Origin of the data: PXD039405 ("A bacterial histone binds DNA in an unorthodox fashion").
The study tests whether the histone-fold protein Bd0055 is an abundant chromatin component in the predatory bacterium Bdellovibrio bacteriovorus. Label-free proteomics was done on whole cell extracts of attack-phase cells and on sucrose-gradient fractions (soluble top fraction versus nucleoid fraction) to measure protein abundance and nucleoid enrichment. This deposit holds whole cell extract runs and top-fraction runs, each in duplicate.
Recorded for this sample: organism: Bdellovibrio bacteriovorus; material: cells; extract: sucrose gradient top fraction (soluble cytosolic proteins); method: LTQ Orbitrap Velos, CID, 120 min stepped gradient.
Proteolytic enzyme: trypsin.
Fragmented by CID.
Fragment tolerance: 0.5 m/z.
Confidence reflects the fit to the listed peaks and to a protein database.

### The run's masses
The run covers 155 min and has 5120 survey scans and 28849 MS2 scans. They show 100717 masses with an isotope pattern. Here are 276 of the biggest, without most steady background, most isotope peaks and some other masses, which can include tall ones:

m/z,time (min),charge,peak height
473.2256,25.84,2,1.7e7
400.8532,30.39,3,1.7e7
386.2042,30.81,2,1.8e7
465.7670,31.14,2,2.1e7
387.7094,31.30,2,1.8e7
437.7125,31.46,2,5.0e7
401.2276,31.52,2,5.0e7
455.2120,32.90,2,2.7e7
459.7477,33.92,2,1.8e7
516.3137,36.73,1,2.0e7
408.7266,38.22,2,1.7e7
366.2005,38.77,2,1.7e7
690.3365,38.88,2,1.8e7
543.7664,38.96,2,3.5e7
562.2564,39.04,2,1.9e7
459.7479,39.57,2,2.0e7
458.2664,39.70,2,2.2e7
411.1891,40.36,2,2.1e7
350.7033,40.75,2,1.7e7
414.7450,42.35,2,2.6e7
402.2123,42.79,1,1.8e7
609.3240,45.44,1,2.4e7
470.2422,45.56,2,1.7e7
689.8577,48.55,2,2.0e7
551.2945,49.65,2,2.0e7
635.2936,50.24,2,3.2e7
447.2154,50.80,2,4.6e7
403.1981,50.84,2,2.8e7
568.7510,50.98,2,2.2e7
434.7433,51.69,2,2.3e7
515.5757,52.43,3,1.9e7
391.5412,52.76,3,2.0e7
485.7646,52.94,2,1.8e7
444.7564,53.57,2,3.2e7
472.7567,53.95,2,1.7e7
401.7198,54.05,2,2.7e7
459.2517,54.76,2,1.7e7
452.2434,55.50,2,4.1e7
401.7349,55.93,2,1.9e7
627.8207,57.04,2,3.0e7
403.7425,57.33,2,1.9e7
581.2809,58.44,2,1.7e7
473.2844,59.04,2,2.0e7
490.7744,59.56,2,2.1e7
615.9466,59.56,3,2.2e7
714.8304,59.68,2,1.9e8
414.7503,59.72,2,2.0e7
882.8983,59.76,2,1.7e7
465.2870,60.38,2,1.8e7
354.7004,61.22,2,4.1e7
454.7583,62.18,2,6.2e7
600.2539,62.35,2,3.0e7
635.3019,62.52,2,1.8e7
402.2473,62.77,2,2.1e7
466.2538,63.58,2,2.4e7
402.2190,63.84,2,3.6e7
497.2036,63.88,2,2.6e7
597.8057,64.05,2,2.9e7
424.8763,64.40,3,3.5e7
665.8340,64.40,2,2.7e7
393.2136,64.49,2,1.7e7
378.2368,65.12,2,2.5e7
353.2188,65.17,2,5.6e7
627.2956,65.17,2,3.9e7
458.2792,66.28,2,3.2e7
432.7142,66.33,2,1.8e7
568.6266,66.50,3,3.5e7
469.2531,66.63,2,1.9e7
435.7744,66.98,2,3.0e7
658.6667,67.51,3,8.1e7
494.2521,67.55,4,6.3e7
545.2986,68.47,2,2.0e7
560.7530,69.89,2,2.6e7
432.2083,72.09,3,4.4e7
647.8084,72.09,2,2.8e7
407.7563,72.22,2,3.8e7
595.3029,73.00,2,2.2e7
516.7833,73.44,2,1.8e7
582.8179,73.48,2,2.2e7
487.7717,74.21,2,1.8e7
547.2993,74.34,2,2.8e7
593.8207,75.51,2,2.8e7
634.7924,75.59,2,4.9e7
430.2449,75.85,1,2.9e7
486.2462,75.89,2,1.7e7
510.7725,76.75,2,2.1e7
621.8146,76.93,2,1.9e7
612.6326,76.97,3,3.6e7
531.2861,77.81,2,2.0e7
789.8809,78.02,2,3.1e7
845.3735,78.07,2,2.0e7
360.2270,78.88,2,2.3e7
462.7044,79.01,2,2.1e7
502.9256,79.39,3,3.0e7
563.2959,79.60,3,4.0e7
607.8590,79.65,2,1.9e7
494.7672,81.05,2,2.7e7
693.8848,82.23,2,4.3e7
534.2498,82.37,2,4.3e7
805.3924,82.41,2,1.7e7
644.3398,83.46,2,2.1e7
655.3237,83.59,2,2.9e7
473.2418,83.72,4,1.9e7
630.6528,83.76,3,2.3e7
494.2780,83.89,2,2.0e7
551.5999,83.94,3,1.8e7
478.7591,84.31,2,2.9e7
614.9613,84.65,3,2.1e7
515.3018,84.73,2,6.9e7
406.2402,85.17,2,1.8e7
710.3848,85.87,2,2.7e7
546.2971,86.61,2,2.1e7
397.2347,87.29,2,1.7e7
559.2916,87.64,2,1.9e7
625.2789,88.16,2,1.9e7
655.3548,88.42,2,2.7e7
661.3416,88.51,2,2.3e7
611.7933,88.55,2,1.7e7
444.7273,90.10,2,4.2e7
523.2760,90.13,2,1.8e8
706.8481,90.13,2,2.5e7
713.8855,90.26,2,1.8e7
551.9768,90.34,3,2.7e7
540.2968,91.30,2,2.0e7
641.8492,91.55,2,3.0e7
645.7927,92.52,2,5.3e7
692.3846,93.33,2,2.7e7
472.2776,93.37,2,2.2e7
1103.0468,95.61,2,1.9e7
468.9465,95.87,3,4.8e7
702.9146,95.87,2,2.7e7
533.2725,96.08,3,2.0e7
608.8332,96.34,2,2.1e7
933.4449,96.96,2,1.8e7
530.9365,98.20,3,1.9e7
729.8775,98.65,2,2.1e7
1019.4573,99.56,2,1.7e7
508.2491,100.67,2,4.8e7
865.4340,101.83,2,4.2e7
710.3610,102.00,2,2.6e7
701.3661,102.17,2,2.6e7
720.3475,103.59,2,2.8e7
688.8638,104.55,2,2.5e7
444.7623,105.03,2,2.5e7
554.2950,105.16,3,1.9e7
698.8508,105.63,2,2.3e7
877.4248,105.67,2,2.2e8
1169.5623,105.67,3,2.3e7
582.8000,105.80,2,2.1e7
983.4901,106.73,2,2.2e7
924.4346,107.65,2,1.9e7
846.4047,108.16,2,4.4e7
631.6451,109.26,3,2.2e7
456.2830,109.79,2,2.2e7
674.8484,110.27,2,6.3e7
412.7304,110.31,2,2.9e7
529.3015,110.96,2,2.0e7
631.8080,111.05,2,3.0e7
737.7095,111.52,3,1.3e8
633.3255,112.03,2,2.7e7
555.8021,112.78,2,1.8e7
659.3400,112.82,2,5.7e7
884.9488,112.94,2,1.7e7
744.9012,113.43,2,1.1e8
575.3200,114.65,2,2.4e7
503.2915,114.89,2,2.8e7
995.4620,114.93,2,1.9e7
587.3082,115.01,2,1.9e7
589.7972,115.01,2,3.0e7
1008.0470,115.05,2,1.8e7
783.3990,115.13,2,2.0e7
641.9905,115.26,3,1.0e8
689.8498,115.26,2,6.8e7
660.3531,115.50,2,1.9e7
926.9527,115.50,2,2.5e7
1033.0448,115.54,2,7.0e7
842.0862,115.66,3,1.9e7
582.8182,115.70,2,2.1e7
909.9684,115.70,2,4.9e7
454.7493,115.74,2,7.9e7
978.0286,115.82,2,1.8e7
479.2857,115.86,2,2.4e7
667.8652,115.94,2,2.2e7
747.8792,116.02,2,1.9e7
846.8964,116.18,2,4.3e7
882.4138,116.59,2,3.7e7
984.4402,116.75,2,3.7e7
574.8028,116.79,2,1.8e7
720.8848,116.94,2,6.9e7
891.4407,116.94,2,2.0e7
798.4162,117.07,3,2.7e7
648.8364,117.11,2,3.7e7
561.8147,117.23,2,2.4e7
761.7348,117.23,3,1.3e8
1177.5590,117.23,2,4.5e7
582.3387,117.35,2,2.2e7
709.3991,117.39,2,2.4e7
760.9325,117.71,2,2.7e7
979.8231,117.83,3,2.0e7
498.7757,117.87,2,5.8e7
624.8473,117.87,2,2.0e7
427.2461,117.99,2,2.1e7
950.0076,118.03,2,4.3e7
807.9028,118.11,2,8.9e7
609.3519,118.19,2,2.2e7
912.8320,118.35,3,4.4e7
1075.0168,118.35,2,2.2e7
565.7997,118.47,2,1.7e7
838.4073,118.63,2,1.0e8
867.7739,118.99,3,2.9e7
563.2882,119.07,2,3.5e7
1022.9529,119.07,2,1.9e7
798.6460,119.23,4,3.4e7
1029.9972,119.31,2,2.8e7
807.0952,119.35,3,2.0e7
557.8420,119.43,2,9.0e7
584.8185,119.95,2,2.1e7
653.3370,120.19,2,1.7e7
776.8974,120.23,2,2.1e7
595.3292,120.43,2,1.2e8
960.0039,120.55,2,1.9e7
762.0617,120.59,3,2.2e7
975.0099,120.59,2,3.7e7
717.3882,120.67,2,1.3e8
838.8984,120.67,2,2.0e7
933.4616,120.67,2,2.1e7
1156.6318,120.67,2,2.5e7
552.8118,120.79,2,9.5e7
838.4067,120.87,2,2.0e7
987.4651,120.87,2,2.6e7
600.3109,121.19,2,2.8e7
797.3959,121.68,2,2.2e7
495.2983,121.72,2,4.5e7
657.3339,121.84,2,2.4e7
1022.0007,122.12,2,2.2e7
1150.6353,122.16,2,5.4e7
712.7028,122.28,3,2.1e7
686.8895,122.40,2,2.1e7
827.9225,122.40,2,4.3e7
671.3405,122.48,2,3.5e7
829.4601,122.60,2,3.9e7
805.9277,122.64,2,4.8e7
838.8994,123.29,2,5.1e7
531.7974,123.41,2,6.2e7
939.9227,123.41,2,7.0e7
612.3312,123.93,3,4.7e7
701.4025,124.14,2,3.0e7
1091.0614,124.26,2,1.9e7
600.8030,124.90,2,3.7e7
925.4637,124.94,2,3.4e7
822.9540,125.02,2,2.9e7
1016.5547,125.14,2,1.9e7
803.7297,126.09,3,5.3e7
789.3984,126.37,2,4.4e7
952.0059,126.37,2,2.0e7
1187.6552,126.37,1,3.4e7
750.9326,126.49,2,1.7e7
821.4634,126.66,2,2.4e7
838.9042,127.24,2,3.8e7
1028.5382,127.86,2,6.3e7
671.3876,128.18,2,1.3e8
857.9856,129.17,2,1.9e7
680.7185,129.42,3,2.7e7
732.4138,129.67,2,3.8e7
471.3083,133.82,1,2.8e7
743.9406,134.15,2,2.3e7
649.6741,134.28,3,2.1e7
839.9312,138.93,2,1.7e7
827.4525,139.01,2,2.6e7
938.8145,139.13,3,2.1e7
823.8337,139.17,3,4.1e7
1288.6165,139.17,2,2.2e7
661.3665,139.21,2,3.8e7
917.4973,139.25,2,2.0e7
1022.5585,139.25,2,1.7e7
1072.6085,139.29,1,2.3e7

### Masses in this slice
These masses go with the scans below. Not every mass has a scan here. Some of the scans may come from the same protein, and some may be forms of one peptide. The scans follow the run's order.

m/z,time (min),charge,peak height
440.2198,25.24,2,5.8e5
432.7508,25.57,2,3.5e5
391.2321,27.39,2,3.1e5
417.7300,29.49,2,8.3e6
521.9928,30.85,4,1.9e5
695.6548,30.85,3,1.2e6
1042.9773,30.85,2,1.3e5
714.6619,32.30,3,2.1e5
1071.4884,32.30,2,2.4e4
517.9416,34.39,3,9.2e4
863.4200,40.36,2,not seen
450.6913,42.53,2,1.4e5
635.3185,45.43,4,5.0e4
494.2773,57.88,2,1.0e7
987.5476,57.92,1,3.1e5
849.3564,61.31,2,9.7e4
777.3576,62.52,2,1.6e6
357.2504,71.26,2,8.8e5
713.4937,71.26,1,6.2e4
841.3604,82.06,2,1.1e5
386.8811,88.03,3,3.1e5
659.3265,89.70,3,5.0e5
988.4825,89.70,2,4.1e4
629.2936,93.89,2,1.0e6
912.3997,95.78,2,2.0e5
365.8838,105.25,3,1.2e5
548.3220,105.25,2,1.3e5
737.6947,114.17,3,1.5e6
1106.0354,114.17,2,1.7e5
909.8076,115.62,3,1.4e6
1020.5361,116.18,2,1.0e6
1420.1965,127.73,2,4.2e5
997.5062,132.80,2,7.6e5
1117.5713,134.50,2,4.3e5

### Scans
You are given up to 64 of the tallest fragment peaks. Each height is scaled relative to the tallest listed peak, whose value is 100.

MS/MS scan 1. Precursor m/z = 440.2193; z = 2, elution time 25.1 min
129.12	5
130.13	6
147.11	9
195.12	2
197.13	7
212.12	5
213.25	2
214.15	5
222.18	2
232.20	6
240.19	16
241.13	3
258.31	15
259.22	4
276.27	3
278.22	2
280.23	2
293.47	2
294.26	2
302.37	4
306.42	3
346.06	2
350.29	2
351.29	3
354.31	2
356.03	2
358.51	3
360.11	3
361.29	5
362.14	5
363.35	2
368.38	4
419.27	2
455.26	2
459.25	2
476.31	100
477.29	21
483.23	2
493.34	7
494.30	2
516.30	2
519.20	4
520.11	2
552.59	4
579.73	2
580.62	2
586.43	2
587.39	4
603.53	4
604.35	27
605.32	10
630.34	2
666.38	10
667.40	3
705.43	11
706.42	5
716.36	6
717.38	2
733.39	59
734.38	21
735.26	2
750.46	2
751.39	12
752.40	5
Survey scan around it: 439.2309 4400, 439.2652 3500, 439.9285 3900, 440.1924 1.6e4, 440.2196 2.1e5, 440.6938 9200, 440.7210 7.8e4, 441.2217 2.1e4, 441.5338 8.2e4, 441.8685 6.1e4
Possible sequences:
#1 GRFDQEK (prob. 80%)
#2 another sequence or form (prob. 20%)
Protein: Putative actin-binding protein (Bd0697, Q6MPZ1), if the peptide is right
Explained peaks: 147.11 is y1 +K; 276.27 is y2 +E; 666.38 is y5 +FDQ; 214.15 is b2 +GR; 361.29 is b3 +F; 476.31 is b4 +D; 604.35 is b5 +Q; 733.39 is b6 +E; 129.12 is y1-H2O; 130.13 is y1-NH3; 197.13 is b2-NH3; 587.39 is b5-NH3; 716.36 is b6-NH3; 705.43 is a6; 477.29 is b4 isotope; 605.32 is b5 isotope; 667.40 is y5 isotope; 717.38 is b6-NH3 isotope; 734.38 is b6 isotope

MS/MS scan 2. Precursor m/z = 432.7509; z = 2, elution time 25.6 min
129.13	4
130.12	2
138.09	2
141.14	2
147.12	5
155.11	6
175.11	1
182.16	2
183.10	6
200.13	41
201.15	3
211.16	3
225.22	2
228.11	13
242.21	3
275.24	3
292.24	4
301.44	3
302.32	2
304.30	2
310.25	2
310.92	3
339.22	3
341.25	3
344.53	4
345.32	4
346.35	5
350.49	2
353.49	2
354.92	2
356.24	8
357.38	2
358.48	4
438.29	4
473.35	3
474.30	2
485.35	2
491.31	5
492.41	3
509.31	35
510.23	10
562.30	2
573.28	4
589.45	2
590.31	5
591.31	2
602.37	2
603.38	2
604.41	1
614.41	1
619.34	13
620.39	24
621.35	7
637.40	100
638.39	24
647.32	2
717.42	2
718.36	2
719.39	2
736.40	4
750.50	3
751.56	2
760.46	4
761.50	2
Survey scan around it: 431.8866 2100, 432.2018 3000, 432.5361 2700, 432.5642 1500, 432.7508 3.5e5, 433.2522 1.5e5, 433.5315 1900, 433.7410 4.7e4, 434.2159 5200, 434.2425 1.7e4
Possible sequences:
#1 NIQAYKK (prob. 99%)
Protein: Putative actin-binding protein (Bd0697, Q6MPZ1)
Explained peaks: 147.12 is y1 +K; 275.24 is y2 +K; 438.29 is y3 +Y; 509.31 is y4 +A; 637.40 is y5 +Q; 750.50 is y6 +I; 228.11 is b2 +NI; 356.24 is b3 +Q; 590.31 is b5 +AY; 718.36 is b6 +K; 129.13 is y1-H2O; 491.31 is y4-H2O; 619.34 is y5-H2O; 620.39 is y5-NH3; 211.16 is b2-NH3; 339.22 is b3-NH3; 573.28 is b5-NH3; 200.13 is a2; 357.38 is b3 isotope; 510.23 is y4 isotope; 591.31 is b5 isotope; 621.35 is y5-NH3 isotope; 638.39 is y5 isotope; 751.56 is y6 isotope

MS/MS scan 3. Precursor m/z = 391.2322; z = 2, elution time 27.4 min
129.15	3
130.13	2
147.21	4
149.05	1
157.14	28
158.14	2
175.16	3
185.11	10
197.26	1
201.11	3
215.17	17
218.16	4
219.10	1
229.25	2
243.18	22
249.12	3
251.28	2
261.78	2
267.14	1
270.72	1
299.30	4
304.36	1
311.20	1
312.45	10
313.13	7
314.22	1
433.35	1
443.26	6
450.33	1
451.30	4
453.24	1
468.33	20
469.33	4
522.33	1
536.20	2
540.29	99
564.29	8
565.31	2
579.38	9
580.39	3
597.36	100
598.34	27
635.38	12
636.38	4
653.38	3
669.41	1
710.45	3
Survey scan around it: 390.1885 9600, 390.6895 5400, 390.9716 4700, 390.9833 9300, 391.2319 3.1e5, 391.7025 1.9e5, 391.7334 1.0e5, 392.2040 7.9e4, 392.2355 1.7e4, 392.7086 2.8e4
Possible sequences:
#1 AIEHIAK (prob. 99%)
Protein: Aspartyl/glutamyl-tRNA(Asn/Gln) amidotransferase subunit C (gatC, Q6MRL8)
Explained peaks: 147.21 is y1 +K; 218.16 is y2 +A; 468.33 is y4 +HI; 597.36 is y5 +E; 299.30 is y5++; 710.45 is y6 +I; 185.11 is b2 +AI; 564.29 is b5 +EHI; 635.38 is b6 +A; 129.15 is y1-H2O; 201.11 is y2-NH3; 579.38 is y5-H2O; 157.14 is a2; 469.33 is y4 isotope; 565.31 is b5 isotope; 598.34 is y5 isotope; 636.38 is b6 isotope

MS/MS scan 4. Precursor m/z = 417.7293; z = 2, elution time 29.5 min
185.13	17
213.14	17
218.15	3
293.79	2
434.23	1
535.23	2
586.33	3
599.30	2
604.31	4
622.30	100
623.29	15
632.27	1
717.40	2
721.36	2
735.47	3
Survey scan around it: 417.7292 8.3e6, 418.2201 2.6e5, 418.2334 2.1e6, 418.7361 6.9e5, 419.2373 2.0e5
Possible sequences:
#1 VLSTSEAK (prob. 90%)
Protein: Putative actin-binding protein (Bd0697, Q6MPZ1)
Explained peaks: 218.15 is y2 +AK; 434.23 is y4 +SE; 535.23 is y5 +T; 622.30 is y6 +S; 735.47 is y7 +L; 213.14 is b2 +VL; 604.31 is y6-H2O; 717.40 is y7-H2O; 599.30 is b6-H2O; 185.13 is a2; 623.29 is y6 isotope

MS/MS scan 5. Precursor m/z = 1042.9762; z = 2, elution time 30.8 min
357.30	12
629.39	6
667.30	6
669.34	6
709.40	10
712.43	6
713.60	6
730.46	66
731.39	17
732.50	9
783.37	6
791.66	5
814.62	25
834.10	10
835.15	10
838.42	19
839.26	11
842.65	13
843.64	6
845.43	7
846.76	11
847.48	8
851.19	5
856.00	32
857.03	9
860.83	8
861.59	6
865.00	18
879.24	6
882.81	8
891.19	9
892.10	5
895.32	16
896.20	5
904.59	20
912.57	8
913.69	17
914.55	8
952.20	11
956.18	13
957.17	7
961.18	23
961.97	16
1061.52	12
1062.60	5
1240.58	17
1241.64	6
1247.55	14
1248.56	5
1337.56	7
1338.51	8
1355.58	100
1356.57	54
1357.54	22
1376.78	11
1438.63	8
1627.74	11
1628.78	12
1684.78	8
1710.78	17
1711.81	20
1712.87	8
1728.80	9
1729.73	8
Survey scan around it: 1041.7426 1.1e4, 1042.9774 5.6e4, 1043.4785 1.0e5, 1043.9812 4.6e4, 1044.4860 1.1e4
Possible sequences:
#1 AEQSHREGESEDTGNTPIK (prob. 99%)
Protein: Uncharacterized protein (Bd2915, Q6MJ68)
Explained peaks: 357.30 is y3 +PIK; 629.39 is y6 +GNT; 730.46 is y7 +T; 845.43 is y8 +D; 1061.52 is y10 +SE; 1247.55 is y12 +GE; 1376.78 is y13 +E; 879.24 is y16++ +SHR; 709.40 is b6; 838.42 is b7 +E; 895.32 is b8 +G; 1240.58 is b11 +ESE; 1355.58 is b12 +D; 1627.74 is b15 +TGN; 814.62 is b15++; 1728.80 is b16 +T; 865.00 is b16++; 913.69 is b17++ +P; 712.43 is y7-H2O; 1337.56 is b12-H2O; 1338.51 is b12-NH3; 1438.63 is b13-H2O; 1710.78 is b16-H2O; 1711.81 is b16-NH3; 856.00 is b16-H2O++; 731.39 is y7 isotope; 839.26 is b7 isotope; 896.20 is b8 isotope; 1062.60 is y10 isotope; 1241.64 is b11 isotope; 1248.56 is y12 isotope; 1356.57 is b12 isotope; 1628.78 is b15 isotope; 1712.87 is b16-NH3 isotope; 1729.73 is b16 isotope

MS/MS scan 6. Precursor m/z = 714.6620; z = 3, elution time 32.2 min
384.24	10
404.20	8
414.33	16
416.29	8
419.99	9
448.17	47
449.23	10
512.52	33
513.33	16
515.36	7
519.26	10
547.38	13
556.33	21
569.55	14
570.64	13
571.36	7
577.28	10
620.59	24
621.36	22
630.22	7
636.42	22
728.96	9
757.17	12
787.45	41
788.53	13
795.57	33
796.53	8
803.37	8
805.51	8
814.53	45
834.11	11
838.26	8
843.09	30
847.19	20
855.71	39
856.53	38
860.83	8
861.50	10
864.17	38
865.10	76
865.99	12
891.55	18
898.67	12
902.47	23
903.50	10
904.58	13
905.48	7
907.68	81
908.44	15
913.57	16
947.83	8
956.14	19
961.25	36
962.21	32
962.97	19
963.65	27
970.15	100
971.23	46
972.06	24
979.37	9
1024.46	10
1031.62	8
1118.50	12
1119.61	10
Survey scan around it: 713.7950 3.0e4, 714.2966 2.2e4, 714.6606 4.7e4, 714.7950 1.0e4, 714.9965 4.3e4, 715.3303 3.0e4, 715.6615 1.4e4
Compared with scan 5, the neutral mass is about 57.03 Da heavier. Shared peaks include that scan's b7, b15++, b16++ and b17++. Shifted by that mass, divided by the ion's charge: that scan's y3 to 414.33 (y4 here), y7 to 787.45 (y8 here), y8 to 902.47 (y9 here), y10 to 1118.50 (y11 here), y16++ to 907.68 (y17++ here).
Possible sequences:
#1 AEQSHREGESEDTGNTPIKG (prob. 99%)
Protein: Uncharacterized protein (Bd2915, Q6MJ68)
Explained peaks: 414.33 is y4; 515.36 is y5 +T; 787.45 is y8 +TGN; 902.47 is y9 +D; 1031.62 is y10 +E; 1118.50 is y11 +S; 795.57 is y15++; 864.17 is y16++ +H; 907.68 is y17++ +S; 416.29 is b4; 838.26 is b7 +HRE; 419.99 is b7++; 448.17 is b8++ +G; 1024.46 is b9 +E; 556.33 is b10++ +S; 728.96 is b13++ +EDT; 757.17 is b14++ +G; 814.53 is b15++ +N; 865.10 is b16++ +T; 913.57 is b17++ +P; 970.15 is b18++ +I; 547.38 is b10-H2O++; 805.51 is b15-H2O++; 788.53 is y8 isotope; 903.50 is y9 isotope; 1119.61 is y11 isotope

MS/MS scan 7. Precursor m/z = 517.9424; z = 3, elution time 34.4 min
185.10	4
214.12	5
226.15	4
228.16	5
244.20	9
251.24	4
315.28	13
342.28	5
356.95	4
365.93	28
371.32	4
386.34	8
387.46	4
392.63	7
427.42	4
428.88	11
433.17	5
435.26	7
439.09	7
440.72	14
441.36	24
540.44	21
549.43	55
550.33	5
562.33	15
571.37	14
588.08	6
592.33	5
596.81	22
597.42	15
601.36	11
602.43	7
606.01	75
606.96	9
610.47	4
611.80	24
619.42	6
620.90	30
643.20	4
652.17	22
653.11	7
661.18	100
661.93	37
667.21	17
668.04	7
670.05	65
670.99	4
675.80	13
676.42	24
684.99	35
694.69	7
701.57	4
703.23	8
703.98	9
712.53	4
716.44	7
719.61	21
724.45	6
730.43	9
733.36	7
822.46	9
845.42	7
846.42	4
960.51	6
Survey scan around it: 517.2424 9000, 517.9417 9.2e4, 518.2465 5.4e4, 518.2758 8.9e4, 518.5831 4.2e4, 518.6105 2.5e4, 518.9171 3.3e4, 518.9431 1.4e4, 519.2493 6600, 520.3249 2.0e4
Possible sequences: unknown

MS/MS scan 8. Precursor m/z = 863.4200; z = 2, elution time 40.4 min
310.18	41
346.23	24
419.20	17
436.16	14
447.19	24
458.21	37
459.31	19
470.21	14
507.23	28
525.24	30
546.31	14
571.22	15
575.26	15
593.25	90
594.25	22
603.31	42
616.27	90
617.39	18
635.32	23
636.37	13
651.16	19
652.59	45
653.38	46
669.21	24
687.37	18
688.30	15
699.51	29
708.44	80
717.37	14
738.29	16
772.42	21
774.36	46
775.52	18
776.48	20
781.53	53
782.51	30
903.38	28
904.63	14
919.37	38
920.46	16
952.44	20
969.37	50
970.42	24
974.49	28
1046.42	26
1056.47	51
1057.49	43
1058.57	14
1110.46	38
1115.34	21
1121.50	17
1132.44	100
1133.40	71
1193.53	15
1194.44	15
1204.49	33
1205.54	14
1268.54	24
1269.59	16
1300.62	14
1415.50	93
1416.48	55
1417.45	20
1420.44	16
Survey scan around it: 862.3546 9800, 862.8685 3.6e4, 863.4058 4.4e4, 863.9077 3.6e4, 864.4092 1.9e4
Possible sequences: no reliable match

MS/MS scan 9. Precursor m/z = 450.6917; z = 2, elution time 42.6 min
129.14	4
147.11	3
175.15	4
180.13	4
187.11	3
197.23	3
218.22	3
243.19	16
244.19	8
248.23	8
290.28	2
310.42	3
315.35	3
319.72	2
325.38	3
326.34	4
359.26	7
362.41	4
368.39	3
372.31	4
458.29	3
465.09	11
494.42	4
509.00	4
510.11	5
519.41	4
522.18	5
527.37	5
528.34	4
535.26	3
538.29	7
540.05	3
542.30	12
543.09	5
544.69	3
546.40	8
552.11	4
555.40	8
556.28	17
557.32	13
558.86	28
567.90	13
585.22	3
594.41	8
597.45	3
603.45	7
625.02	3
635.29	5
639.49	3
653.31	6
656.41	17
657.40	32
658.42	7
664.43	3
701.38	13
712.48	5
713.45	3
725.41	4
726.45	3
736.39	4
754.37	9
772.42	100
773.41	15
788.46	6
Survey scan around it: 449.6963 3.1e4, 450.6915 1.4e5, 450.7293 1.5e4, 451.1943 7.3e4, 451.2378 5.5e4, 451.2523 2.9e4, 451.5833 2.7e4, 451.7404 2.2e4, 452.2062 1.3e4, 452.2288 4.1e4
Possible sequences:
#1 GADDYMTK (prob. 99%)
Protein: DNA-binding response regulator PhoB (phoB, Q6MP48)
Explained peaks: 147.11 is y1 +K; 248.23 is y2 +T; 542.30 is y4 +YM; 657.40 is y5 +D; 772.42 is y6 +D; 244.19 is b3 +GAD; 359.26 is b4 +D; 522.18 is b5 +Y; 653.31 is b6 +M; 754.37 is b7 +T; 635.29 is b6-H2O; 736.39 is b7-H2O; 658.42 is y5 isotope; 773.41 is y6 isotope

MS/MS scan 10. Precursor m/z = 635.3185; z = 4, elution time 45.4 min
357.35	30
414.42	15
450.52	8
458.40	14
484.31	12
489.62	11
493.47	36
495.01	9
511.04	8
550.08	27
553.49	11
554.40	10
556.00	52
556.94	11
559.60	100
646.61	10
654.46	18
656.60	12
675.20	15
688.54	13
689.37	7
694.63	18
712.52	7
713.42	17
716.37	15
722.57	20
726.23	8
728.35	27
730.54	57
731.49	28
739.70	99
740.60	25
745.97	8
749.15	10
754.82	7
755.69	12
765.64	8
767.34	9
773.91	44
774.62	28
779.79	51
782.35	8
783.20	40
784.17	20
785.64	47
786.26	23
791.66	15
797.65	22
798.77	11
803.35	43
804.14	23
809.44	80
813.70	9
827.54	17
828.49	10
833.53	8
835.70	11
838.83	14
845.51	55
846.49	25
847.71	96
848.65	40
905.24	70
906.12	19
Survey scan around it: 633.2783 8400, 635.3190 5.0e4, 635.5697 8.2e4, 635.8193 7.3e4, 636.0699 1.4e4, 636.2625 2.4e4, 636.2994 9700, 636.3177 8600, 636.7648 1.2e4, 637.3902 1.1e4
Against scan 5, this peptide measures about 453.31 Da heavier. Shared peaks include that scan's y3, y7 and y8.
Possible sequences:
#1 IALRAEQSHREGESEDTGNTPIK (prob. 99%)
Protein: Uncharacterized protein (Bd2915, Q6MJ68)
Explained peaks: 357.35 is y3 +PIK; 458.40 is y4 +T; 730.54 is y7 +TGN; 845.51 is y8 +D; 835.70 is y15++; 785.64 is y21+++; 809.44 is y22+++ +A; 654.46 is b6; 646.61 is b11++; 675.20 is b12++ +G; 450.52 is b12+++; 739.70 is b13++ +E; 493.47 is b13+++; 783.20 is b14++ +S; 847.71 is b15++ +E; 905.24 is b16++ +D; 712.52 is y7-H2O; 765.64 is b7-NH3; 731.49 is y7 isotope; 846.49 is y8 isotope

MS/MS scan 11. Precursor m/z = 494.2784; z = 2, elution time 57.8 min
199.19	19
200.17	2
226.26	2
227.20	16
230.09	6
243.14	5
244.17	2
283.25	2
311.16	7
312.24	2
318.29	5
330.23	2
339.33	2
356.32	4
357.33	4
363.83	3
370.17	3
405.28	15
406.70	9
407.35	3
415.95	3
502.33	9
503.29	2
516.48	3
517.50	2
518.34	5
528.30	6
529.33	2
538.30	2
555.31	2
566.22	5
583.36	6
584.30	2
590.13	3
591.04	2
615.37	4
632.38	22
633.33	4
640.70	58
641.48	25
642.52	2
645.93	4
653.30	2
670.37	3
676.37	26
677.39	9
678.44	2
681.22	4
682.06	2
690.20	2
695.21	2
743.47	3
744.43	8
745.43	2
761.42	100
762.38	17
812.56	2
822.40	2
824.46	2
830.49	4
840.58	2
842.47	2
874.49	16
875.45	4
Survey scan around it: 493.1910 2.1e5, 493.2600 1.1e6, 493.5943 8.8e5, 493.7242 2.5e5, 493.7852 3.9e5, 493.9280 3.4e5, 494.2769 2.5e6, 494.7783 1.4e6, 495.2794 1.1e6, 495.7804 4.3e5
Possible sequences:
#1 ILENLSGNK (prob. 99%)
Protein: Putative actin-binding protein (Bd0697, Q6MPZ1)
Explained peaks: 318.29 is y3 +GNK; 405.28 is y4 +S; 518.34 is y5 +L; 632.38 is y6 +N; 761.42 is y7 +E; 874.49 is y8 +L; 227.20 is b2 +IL; 356.32 is b3 +E; 583.36 is b5 +NL; 670.37 is b6 +S; 243.14 is y2-H2O; 615.37 is y6-NH3; 743.47 is y7-H2O; 744.43 is y7-NH3; 653.30 is b6-NH3; 199.19 is a2; 584.30 is b5 isotope; 633.33 is y6 isotope; 745.43 is y7-NH3 isotope; 762.38 is y7 isotope; 875.45 is y8 isotope

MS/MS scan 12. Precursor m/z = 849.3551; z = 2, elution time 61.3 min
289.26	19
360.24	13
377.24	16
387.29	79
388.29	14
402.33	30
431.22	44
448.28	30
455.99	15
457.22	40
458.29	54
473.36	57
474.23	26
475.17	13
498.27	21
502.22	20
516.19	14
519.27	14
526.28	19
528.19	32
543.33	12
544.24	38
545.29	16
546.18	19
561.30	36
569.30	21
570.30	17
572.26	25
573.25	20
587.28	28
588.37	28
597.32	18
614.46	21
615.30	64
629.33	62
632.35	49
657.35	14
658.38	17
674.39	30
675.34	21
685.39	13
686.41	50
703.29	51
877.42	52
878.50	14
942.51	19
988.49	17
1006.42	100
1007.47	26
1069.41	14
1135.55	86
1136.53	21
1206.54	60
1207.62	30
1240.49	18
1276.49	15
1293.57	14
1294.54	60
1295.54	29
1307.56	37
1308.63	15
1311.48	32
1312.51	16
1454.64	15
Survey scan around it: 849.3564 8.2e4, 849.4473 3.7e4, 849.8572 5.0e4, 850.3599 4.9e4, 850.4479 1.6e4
Possible sequences:
#1 QDFTAEEM(ox)TGNAPDR (prob. 99%)
Protein: Aspartyl/glutamyl-tRNA(Asn/Gln) amidotransferase subunit C (gatC, Q6MRL8)
Explained peaks: 387.29 is y3 +PDR; 458.29 is y4 +A; 572.26 is y5 +N; 629.33 is y6 +G; 877.42 is y8 +M(ox)T; 1006.42 is y9 +E; 1135.55 is y10 +E; 1206.54 is y11 +A; 1307.56 is y12 +T; 1454.64 is y13 +F; 1069.41 is b9; 1240.49 is b11 +GN; 1311.48 is b12 +A; 988.49 is y9-H2O; 546.18 is b5-NH3; 674.39 is b6-H2O; 1293.57 is b12-H2O; 1294.54 is b12-NH3; 388.29 is y3 isotope; 878.50 is y8 isotope; 1007.47 is y9 isotope; 1136.53 is y10 isotope; 1207.62 is y11 isotope; 1295.54 is b12-NH3 isotope; 1308.63 is y12 isotope; 1312.51 is b12 isotope

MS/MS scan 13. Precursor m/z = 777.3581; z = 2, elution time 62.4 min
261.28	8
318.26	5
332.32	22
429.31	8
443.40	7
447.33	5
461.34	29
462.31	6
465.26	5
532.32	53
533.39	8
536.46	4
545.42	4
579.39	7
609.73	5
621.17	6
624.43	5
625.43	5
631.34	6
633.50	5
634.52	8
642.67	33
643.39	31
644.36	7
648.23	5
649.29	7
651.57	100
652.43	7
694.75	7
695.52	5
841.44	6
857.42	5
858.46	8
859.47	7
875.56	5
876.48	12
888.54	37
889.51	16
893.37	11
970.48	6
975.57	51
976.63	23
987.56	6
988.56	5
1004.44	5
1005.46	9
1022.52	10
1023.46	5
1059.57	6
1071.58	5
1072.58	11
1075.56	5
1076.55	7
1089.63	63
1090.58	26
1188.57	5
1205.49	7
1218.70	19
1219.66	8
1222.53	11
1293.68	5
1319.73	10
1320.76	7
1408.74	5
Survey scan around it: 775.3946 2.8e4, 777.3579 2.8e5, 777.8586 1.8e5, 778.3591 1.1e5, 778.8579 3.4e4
Possible sequences:
#1 FSTENSNLEAEANK (prob. 99%)
Protein: Uncharacterized protein (Bd2087, Q6MLC5)
Explained peaks: 261.28 is y2 +NK; 332.32 is y3 +A; 461.34 is y4 +E; 532.32 is y5 +A; 888.54 is y8 +NLE; 975.57 is y9 +S; 1089.63 is y10 +N; 545.42 is y10++; 1218.70 is y11 +E; 1319.73 is y12 +T; 465.26 is b4; 579.39 is b5 +N; 893.37 is b8 +SNL; 1022.52 is b9 +E; 1222.53 is b11 +AE; 1293.68 is b12 +A; 443.40 is y4-H2O; 643.39 is y6-H2O; 1071.58 is y10-H2O; 1072.58 is y10-NH3; 651.57 is y12-H2O++; 318.26 is b3-H2O; 447.33 is b4-H2O; 649.29 is b6-NH3; 875.56 is b8-H2O; 876.48 is b8-NH3; 1004.44 is b9-H2O; 1005.46 is b9-NH3; 1075.56 is b10-H2O; 1076.55 is b10-NH3; 1205.49 is b11-NH3; 462.31 is y4 isotope; 533.39 is y5 isotope; 889.51 is y8 isotope; 976.63 is y9 isotope; 1023.46 is b9 isotope; 1090.58 is y10 isotope; 1219.66 is y11 isotope; 1320.76 is y12 isotope

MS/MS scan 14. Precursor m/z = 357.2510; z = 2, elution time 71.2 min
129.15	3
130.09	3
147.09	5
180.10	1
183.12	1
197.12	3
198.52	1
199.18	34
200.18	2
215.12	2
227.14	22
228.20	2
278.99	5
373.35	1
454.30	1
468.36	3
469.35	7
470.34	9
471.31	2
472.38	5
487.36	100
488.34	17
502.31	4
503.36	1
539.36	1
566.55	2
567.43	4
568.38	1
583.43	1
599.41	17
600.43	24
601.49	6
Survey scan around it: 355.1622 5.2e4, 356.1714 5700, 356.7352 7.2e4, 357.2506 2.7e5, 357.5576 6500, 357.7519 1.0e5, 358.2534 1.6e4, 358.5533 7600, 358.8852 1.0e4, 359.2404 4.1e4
Possible sequences:
#1 LIGGLIK (prob. 85%)
#2 another sequence or form (prob. 15%)
Protein: Large ribosomal subunit protein bL20 (rplT, Q6MMK3)
Explained peaks: 147.09 is y1 +K; 373.35 is y3 +LI; 487.36 is y5 +GG; 600.43 is y6 +I; 227.14 is b2 +LI; 454.30 is b5 +GGL; 567.43 is b6 +I; 129.15 is y1-H2O; 469.35 is y5-H2O; 470.34 is y5-NH3; 199.18 is a2; 471.31 is y5-NH3 isotope; 488.34 is y5 isotope; 568.38 is b6 isotope; 601.49 is y6 isotope

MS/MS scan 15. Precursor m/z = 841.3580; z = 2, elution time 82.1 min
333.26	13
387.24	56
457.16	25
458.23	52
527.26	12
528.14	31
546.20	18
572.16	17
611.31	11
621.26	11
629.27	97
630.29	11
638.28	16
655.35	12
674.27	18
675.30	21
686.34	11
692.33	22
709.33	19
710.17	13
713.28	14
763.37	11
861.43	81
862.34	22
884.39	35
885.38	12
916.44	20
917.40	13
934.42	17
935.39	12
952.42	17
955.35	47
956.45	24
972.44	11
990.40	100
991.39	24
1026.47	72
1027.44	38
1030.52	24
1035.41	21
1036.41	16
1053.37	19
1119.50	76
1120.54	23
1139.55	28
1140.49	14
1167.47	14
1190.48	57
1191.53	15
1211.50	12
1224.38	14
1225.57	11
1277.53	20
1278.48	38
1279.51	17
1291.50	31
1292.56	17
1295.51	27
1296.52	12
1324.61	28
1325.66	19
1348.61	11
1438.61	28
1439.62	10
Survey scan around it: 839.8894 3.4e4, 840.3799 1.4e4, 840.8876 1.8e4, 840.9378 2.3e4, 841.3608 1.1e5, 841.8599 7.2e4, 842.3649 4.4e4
Compared with scan 12, this peptide measures about 15.99 Da lighter. Recurring here: that scan's y3, y4, y5 and y6. Moved by the same mass: that scan's b9 to 1053.37, b11 to 1224.38, b12 to 1295.51, y8 to 861.43, y9 to 990.40.
Possible sequences:
#1 QDFTAEEMTGNAPDR (prob. 99%)
Protein: Aspartyl/glutamyl-tRNA(Asn/Gln) amidotransferase subunit C (gatC, Q6MRL8)
Explained peaks: 387.24 is y3 +PDR; 458.23 is y4 +A; 572.16 is y5 +N; 629.27 is y6 +G; 861.43 is y8 +MT; 990.40 is y9 +E; 1119.50 is y10 +E; 1190.48 is y11 +A; 1291.50 is y12 +T; 1438.61 is y13 +F; 692.33 is b6; 952.42 is b8 +EM; 1053.37 is b9 +T; 1224.38 is b11 +GN; 1295.51 is b12 +A; 611.31 is y6-H2O; 713.28 is y7-NH3; 972.44 is y9-H2O; 546.20 is b5-NH3; 674.27 is b6-H2O; 675.30 is b6-NH3; 934.42 is b8-H2O; 1035.41 is b9-H2O; 1277.53 is b12-H2O; 1278.48 is b12-NH3; 630.29 is y6 isotope; 862.34 is y8 isotope; 935.39 is b8-H2O isotope; 991.39 is y9 isotope; 1120.54 is y10 isotope; 1191.53 is y11 isotope; 1225.57 is b11 isotope; 1279.51 is b12-NH3 isotope; 1292.56 is y12 isotope; 1296.52 is b12 isotope; 1439.62 is y13 isotope

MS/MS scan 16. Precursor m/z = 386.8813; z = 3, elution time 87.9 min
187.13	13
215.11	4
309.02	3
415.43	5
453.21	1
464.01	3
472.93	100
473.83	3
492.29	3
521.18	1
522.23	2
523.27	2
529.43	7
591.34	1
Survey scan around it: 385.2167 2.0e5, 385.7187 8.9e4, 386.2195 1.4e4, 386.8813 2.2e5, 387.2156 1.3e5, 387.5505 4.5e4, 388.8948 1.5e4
Possible sequences:
#1 TIDTHVFGLR (prob. 99%)
Protein: DNA-binding response regulator PhoB (phoB, Q6MP48)
Explained peaks: 492.29 is y4; 591.34 is y5 +V; 415.43 is y7++ +TH; 472.93 is y8++ +D; 529.43 is y9++ +I; 215.11 is b2 +TI; 187.13 is a2

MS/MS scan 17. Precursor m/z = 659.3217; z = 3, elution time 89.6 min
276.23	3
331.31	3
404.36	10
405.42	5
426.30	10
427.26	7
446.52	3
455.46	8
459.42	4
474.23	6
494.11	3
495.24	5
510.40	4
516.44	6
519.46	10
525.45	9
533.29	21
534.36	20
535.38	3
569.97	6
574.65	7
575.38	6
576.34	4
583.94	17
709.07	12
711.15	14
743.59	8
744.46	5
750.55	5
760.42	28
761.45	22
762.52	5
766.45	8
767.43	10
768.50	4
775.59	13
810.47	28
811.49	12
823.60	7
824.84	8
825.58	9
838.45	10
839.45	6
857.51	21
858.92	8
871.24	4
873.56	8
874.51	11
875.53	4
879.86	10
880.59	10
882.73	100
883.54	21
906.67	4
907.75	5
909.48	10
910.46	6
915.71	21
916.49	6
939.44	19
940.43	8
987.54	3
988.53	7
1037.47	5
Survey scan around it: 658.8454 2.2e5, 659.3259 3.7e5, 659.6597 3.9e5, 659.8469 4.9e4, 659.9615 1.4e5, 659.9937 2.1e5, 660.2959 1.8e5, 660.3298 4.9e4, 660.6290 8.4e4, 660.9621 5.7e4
Possible sequences:
#1 LHITEDEAQEYSTQLAK (prob. 90%)
Protein: Aspartyl/glutamyl-tRNA(Asn/Gln) amidotransferase subunit C (gatC, Q6MRL8)
Explained peaks: 331.31 is y3 +LAK; 459.42 is y4 +Q; 810.47 is y7 +YST; 939.44 is y8 +E; 569.97 is y10++ +AQ; 838.45 is b7; 909.48 is b8 +A; 455.46 is b8++; 1037.47 is b9 +Q; 519.46 is b9++; 583.94 is b10++ +E; 709.07 is b12++ +YS; 823.60 is b14++ +TQ; 879.86 is b15++ +L; 915.71 is b16++ +A; 525.45 is y9-H2O++; 811.49 is y7 isotope; 839.45 is b7 isotope; 910.46 is b8 isotope; 940.43 is y8 isotope

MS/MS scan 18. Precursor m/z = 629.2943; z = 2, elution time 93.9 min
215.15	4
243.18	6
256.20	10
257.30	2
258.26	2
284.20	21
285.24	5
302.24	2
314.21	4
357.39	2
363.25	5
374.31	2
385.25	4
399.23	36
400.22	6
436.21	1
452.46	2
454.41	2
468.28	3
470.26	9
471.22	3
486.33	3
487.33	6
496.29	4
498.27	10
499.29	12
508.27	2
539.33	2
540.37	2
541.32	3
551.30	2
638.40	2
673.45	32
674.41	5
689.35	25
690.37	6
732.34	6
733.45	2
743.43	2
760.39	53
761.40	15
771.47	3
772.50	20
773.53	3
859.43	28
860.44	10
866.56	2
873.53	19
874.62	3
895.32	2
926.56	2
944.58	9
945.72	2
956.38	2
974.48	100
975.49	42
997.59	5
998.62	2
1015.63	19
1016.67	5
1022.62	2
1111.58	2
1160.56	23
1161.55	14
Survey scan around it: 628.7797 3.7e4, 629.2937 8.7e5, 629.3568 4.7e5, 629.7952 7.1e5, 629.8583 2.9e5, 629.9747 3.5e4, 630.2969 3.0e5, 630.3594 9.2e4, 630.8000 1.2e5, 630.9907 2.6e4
Possible sequences: none found

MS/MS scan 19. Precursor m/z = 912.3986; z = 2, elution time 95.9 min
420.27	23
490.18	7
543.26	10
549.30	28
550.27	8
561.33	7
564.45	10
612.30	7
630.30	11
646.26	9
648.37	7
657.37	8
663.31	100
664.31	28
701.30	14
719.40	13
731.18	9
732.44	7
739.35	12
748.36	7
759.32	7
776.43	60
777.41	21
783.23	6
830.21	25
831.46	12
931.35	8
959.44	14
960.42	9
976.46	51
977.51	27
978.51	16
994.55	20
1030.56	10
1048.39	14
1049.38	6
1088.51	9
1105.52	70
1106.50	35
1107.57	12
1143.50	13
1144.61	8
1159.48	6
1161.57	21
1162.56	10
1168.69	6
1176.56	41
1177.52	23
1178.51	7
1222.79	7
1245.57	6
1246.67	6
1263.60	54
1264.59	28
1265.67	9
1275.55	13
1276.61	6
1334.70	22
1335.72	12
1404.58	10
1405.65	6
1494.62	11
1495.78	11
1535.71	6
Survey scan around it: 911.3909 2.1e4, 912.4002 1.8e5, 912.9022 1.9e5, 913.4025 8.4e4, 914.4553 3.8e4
Possible sequences:
#1 VTEC(cam)ASAEEALNEMNR (prob. 99%)
Protein: DNA-binding response regulator PhoB (phoB, Q6MP48)
Explained peaks: 420.27 is y3 +MNR; 549.30 is y4 +E; 663.31 is y5 +N; 776.43 is y6 +L; 976.46 is y8 +EA; 1105.52 is y9 +E; 1176.56 is y10 +A; 1263.60 is y11 +S; 1334.70 is y12 +A; 1494.62 is y13 +C(cam); 490.18 is b4; 561.33 is b5 +A; 648.37 is b6 +S; 719.40 is b7 +A; 1048.39 is b10 +EEA; 1161.57 is b11 +L; 1275.55 is b12 +N; 1404.58 is b13 +E; 1535.71 is b14 +M; 646.26 is y5-NH3; 759.32 is y6-NH3; 1088.51 is y9-NH3; 1159.48 is y10-NH3; 1245.57 is y11-H2O; 543.26 is b5-H2O; 630.30 is b6-H2O; 701.30 is b7-H2O; 1143.50 is b11-H2O; 959.44 is b9-H2O or y8-NH3; 550.27 is y4 isotope; 664.31 is y5 isotope; 777.41 is y6 isotope; 1049.38 is b10 isotope; 1106.50 is y9 isotope; 1144.61 is b11-H2O isotope; 1162.56 is b11 isotope; 1177.52 is y10 isotope; 1264.59 is y11 isotope; 1276.61 is b12 isotope; 1335.72 is y12 isotope; 1405.65 is b13 isotope; 1495.78 is y13 isotope

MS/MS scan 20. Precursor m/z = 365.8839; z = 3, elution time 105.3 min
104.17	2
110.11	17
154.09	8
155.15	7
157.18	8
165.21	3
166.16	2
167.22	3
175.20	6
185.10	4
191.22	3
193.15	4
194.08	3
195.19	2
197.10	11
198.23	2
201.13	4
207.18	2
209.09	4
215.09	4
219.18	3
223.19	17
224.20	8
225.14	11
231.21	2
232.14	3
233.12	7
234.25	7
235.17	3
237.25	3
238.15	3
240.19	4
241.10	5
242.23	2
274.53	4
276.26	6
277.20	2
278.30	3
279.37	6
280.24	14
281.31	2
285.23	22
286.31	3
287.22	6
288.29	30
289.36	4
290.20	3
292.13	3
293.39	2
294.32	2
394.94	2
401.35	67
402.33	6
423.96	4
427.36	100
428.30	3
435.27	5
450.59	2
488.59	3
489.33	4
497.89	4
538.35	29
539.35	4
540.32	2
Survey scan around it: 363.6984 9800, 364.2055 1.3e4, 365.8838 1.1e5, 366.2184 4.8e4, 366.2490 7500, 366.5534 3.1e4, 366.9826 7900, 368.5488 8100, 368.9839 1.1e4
Possible sequences:
#1 ELMALHLLR (prob. 90%)
Protein: DNA-binding response regulator PhoB (phoB, Q6MP48)
Explained peaks: 175.20 is y1 +R; 288.29 is y2 +L; 401.35 is y3 +L; 538.35 is y4 +H; 427.36 is y7++ +MAL; 285.23 is y7+++; 223.19 is b4++; 157.18 is y1-H2O; 225.14 is b2-H2O; 104.17 is M immonium; 110.11 is H immonium; 402.33 is y3 isotope; 539.35 is y4 isotope

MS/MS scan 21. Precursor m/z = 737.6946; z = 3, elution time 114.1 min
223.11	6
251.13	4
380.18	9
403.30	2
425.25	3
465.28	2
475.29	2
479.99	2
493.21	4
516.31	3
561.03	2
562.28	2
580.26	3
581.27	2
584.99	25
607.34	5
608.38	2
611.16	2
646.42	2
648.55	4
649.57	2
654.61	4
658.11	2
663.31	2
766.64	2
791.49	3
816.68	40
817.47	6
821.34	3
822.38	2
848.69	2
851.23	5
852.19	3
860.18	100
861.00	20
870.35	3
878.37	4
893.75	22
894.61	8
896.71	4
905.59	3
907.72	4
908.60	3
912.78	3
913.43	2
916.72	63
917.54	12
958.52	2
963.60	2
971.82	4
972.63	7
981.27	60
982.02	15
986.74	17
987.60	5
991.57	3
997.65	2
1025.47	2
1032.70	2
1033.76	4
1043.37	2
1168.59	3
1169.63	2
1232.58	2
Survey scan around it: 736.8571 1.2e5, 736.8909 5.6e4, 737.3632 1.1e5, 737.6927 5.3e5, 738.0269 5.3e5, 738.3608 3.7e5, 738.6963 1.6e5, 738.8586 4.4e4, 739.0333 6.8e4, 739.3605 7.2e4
Possible sequences:
#1 SYEISYNGEPLHLTPSEFK (prob. 99%)
Protein: DNA-binding response regulator PhoB (phoB, Q6MP48)
Explained peaks: 607.34 is y5; 821.34 is y7 +LT; 1168.59 is y10 +PLH; 584.99 is y10++; 816.68 is y14++; 860.18 is y15++ +S; 916.72 is y16++ +I; 981.27 is y17++ +E; 251.13 is b2 +SY; 380.18 is b3 +E; 580.26 is b5 +IS; 1043.37 is b9; 223.11 is a2; 608.38 is y5 isotope; 822.38 is y7 isotope; 1169.63 is y10 isotope

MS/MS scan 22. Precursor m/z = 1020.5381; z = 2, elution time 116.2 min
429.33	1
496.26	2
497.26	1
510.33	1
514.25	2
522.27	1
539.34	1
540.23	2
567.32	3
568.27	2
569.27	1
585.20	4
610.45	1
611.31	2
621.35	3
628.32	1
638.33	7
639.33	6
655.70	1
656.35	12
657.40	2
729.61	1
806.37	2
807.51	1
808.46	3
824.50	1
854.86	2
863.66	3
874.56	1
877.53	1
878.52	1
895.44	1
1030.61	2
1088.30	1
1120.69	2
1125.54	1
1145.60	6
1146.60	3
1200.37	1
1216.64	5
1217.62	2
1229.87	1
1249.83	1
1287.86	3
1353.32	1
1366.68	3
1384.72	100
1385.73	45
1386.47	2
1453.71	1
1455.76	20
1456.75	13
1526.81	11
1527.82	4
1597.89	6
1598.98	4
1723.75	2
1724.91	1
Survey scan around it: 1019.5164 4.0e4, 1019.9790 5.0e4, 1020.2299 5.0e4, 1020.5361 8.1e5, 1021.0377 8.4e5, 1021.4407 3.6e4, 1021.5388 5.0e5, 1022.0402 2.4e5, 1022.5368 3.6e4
Possible sequences:
#1 SQVQAAAPAADDGEVSLLGLK (prob. 99%)
Protein: DNA-binding response regulator PhoB (phoB, Q6MP48)
Explained peaks: 1030.61 is y10; 1145.60 is y11 +D; 1216.64 is y12 +A; 1287.86 is y13 +A; 1384.72 is y14 +P; 1455.76 is y15 +A; 1526.81 is y16 +A; 1597.89 is y17 +A; 863.66 is y18++ +Q; 585.20 is b6; 656.35 is b7 +A; 895.44 is b10 +PAA; 1125.54 is b12 +DD; 1366.68 is y14-H2O; 567.32 is b6-H2O; 638.33 is b7-H2O; 806.37 is b9-H2O; 657.40 is b7 isotope; 1146.60 is y11 isotope; 1217.62 is y12 isotope; 1385.73 is y14 isotope; 1456.75 is y15 isotope; 1527.82 is y16 isotope; 1598.98 is y17 isotope

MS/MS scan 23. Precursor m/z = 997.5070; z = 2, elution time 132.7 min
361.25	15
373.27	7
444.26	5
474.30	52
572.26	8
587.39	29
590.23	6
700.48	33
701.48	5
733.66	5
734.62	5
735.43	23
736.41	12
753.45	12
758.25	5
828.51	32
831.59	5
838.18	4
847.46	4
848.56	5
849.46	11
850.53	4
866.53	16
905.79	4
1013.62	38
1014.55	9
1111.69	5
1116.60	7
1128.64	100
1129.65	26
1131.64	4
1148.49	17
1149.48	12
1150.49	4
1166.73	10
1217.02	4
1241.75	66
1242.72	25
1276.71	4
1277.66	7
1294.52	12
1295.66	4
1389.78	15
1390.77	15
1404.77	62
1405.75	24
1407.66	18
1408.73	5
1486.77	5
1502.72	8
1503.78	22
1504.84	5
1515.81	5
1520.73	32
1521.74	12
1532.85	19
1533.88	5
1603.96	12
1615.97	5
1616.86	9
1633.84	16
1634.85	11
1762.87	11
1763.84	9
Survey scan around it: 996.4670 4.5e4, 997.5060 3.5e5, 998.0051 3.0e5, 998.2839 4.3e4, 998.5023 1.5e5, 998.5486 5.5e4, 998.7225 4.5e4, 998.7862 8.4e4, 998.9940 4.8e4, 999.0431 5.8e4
Possible sequences:
#1 ENFAQYLDNAQLIIEGR (prob. 99%)
Protein: Uncharacterized protein (Bd2087, Q6MLC5)
Explained peaks: 361.25 is y3 +EGR; 474.30 is y4 +I; 587.39 is y5 +I; 700.48 is y6 +L; 828.51 is y7 +Q; 1013.62 is y9 +NA; 1128.64 is y10 +D; 1241.75 is y11 +L; 1404.77 is y12 +Y; 1532.85 is y13 +Q; 1603.96 is y14 +A; 590.23 is b5; 753.45 is b6 +Y; 866.53 is b7 +L; 1294.52 is b11; 1407.66 is b12 +L; 1520.73 is b13 +I; 1633.84 is b14 +I; 1762.87 is b15 +E; 1111.69 is y10-NH3; 1515.81 is y13-NH3; 373.27 is b3-H2O; 444.26 is b4-H2O; 572.26 is b5-H2O; 735.43 is b6-H2O; 848.56 is b7-H2O; 849.46 is b7-NH3; 1148.49 is b10-H2O; 1276.71 is b11-H2O; 1277.66 is b11-NH3; 1389.78 is b12-H2O; 1502.72 is b13-H2O; 1503.78 is b13-NH3; 1615.97 is b14-H2O; 1616.86 is b14-NH3; 701.48 is y6 isotope; 850.53 is b7-NH3 isotope; 1014.55 is y9 isotope; 1129.65 is y10 isotope; 1242.72 is y11 isotope; 1295.66 is b11 isotope; 1390.77 is b12-H2O isotope; 1405.75 is y12 isotope; 1408.73 is b12 isotope; 1504.84 is b13-NH3 isotope; 1521.74 is b13 isotope; 1533.88 is y13 isotope; 1634.85 is b14 isotope; 1763.84 is b15 isotope

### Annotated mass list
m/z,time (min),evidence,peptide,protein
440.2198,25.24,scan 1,GRFDQEK (uncertain),"Putative actin-binding protein (Q6MPZ1), if the peptide is right"
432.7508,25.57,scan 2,NIQAYKK,Putative actin-binding protein (Q6MPZ1)
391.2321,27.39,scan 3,AIEHIAK,gatC
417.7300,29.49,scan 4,VLSTSEAK,Putative actin-binding protein (Q6MPZ1)
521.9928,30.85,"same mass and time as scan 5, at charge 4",AEQSHREGESEDTGNTPIK,Uncharacterized protein (Q6MJ68)
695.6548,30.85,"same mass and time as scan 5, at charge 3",AEQSHREGESEDTGNTPIK,Uncharacterized protein (Q6MJ68)
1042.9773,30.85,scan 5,AEQSHREGESEDTGNTPIK,Uncharacterized protein (Q6MJ68)
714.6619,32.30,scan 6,AEQSHREGESEDTGNTPIKG,Uncharacterized protein (Q6MJ68)
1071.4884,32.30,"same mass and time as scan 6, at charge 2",AEQSHREGESEDTGNTPIKG,Uncharacterized protein (Q6MJ68)
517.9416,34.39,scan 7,unknown,-
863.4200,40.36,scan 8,unknown,-
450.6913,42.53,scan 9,GADDYMTK,phoB
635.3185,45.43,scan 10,IALRAEQSHREGESEDTGNTPIK,Uncharacterized protein (Q6MJ68)
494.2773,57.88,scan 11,ILENLSGNK,Putative actin-binding protein (Q6MPZ1)
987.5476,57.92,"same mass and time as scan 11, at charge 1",ILENLSGNK,Putative actin-binding protein (Q6MPZ1)
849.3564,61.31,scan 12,QDFTAEEM(ox)TGNAPDR,gatC
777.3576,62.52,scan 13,FSTENSNLEAEANK,Uncharacterized protein (Q6MLC5)
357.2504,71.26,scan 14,LIGGLIK,rplT
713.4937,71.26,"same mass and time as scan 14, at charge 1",LIGGLIK,rplT
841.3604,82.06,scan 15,QDFTAEEMTGNAPDR,gatC
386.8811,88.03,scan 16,TIDTHVFGLR,phoB
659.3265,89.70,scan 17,LHITEDEAQEYSTQLAK,gatC
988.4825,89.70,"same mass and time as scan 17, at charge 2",LHITEDEAQEYSTQLAK,gatC
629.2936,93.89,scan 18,unknown,-
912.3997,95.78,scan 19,VTEC(cam)ASAEEALNEMNR,phoB
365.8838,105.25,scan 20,ELMALHLLR,phoB
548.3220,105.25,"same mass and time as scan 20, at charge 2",ELMALHLLR,phoB
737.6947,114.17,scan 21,SYEISYNGEPLHLTPSEFK,phoB
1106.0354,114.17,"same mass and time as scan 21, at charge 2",SYEISYNGEPLHLTPSEFK,phoB
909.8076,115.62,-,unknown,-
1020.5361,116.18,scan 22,SQVQAAAPAADDGEVSLLGLK,phoB
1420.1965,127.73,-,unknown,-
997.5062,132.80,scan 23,ENFAQYLDNAQLIIEGR,Uncharacterized protein (Q6MLC5)
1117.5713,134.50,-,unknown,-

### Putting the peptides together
- Scans 2, 4 and 11: 3 peptides of Putative actin-binding protein (Bd0697, Q6MPZ1). These scans cover residues 22-30, 78-85 and 107-113 of its 170 residues. Scan 1 may belong here too.
- Scans 3, 12, 15 and 17: 3 peptides of Aspartyl/glutamyl-tRNA(Asn/Gln) amidotransferase subunit C (gatC, Q6MRL8). These scans cover residues 6-12, 16-32 and 68-82 of its 93 residues.
- Scans 5, 6 and 10: 3 peptides of Uncharacterized protein (Bd2915, Q6MJ68). These scans cover residues 37-60 of its 60 residues.
- Scans 9, 16, 19, 20, 21 and 22: 6 peptides of DNA-binding response regulator PhoB (phoB, Q6MP48). These scans cover residues 10-18, 23-38, 90-97, 115-135, 140-158 and 191-200 of its 225 residues.
- Scans 13 and 23: 2 peptides of Uncharacterized protein (Bd2087, Q6MLC5). These scans cover residues 28-44 and 125-138 of its 208 residues.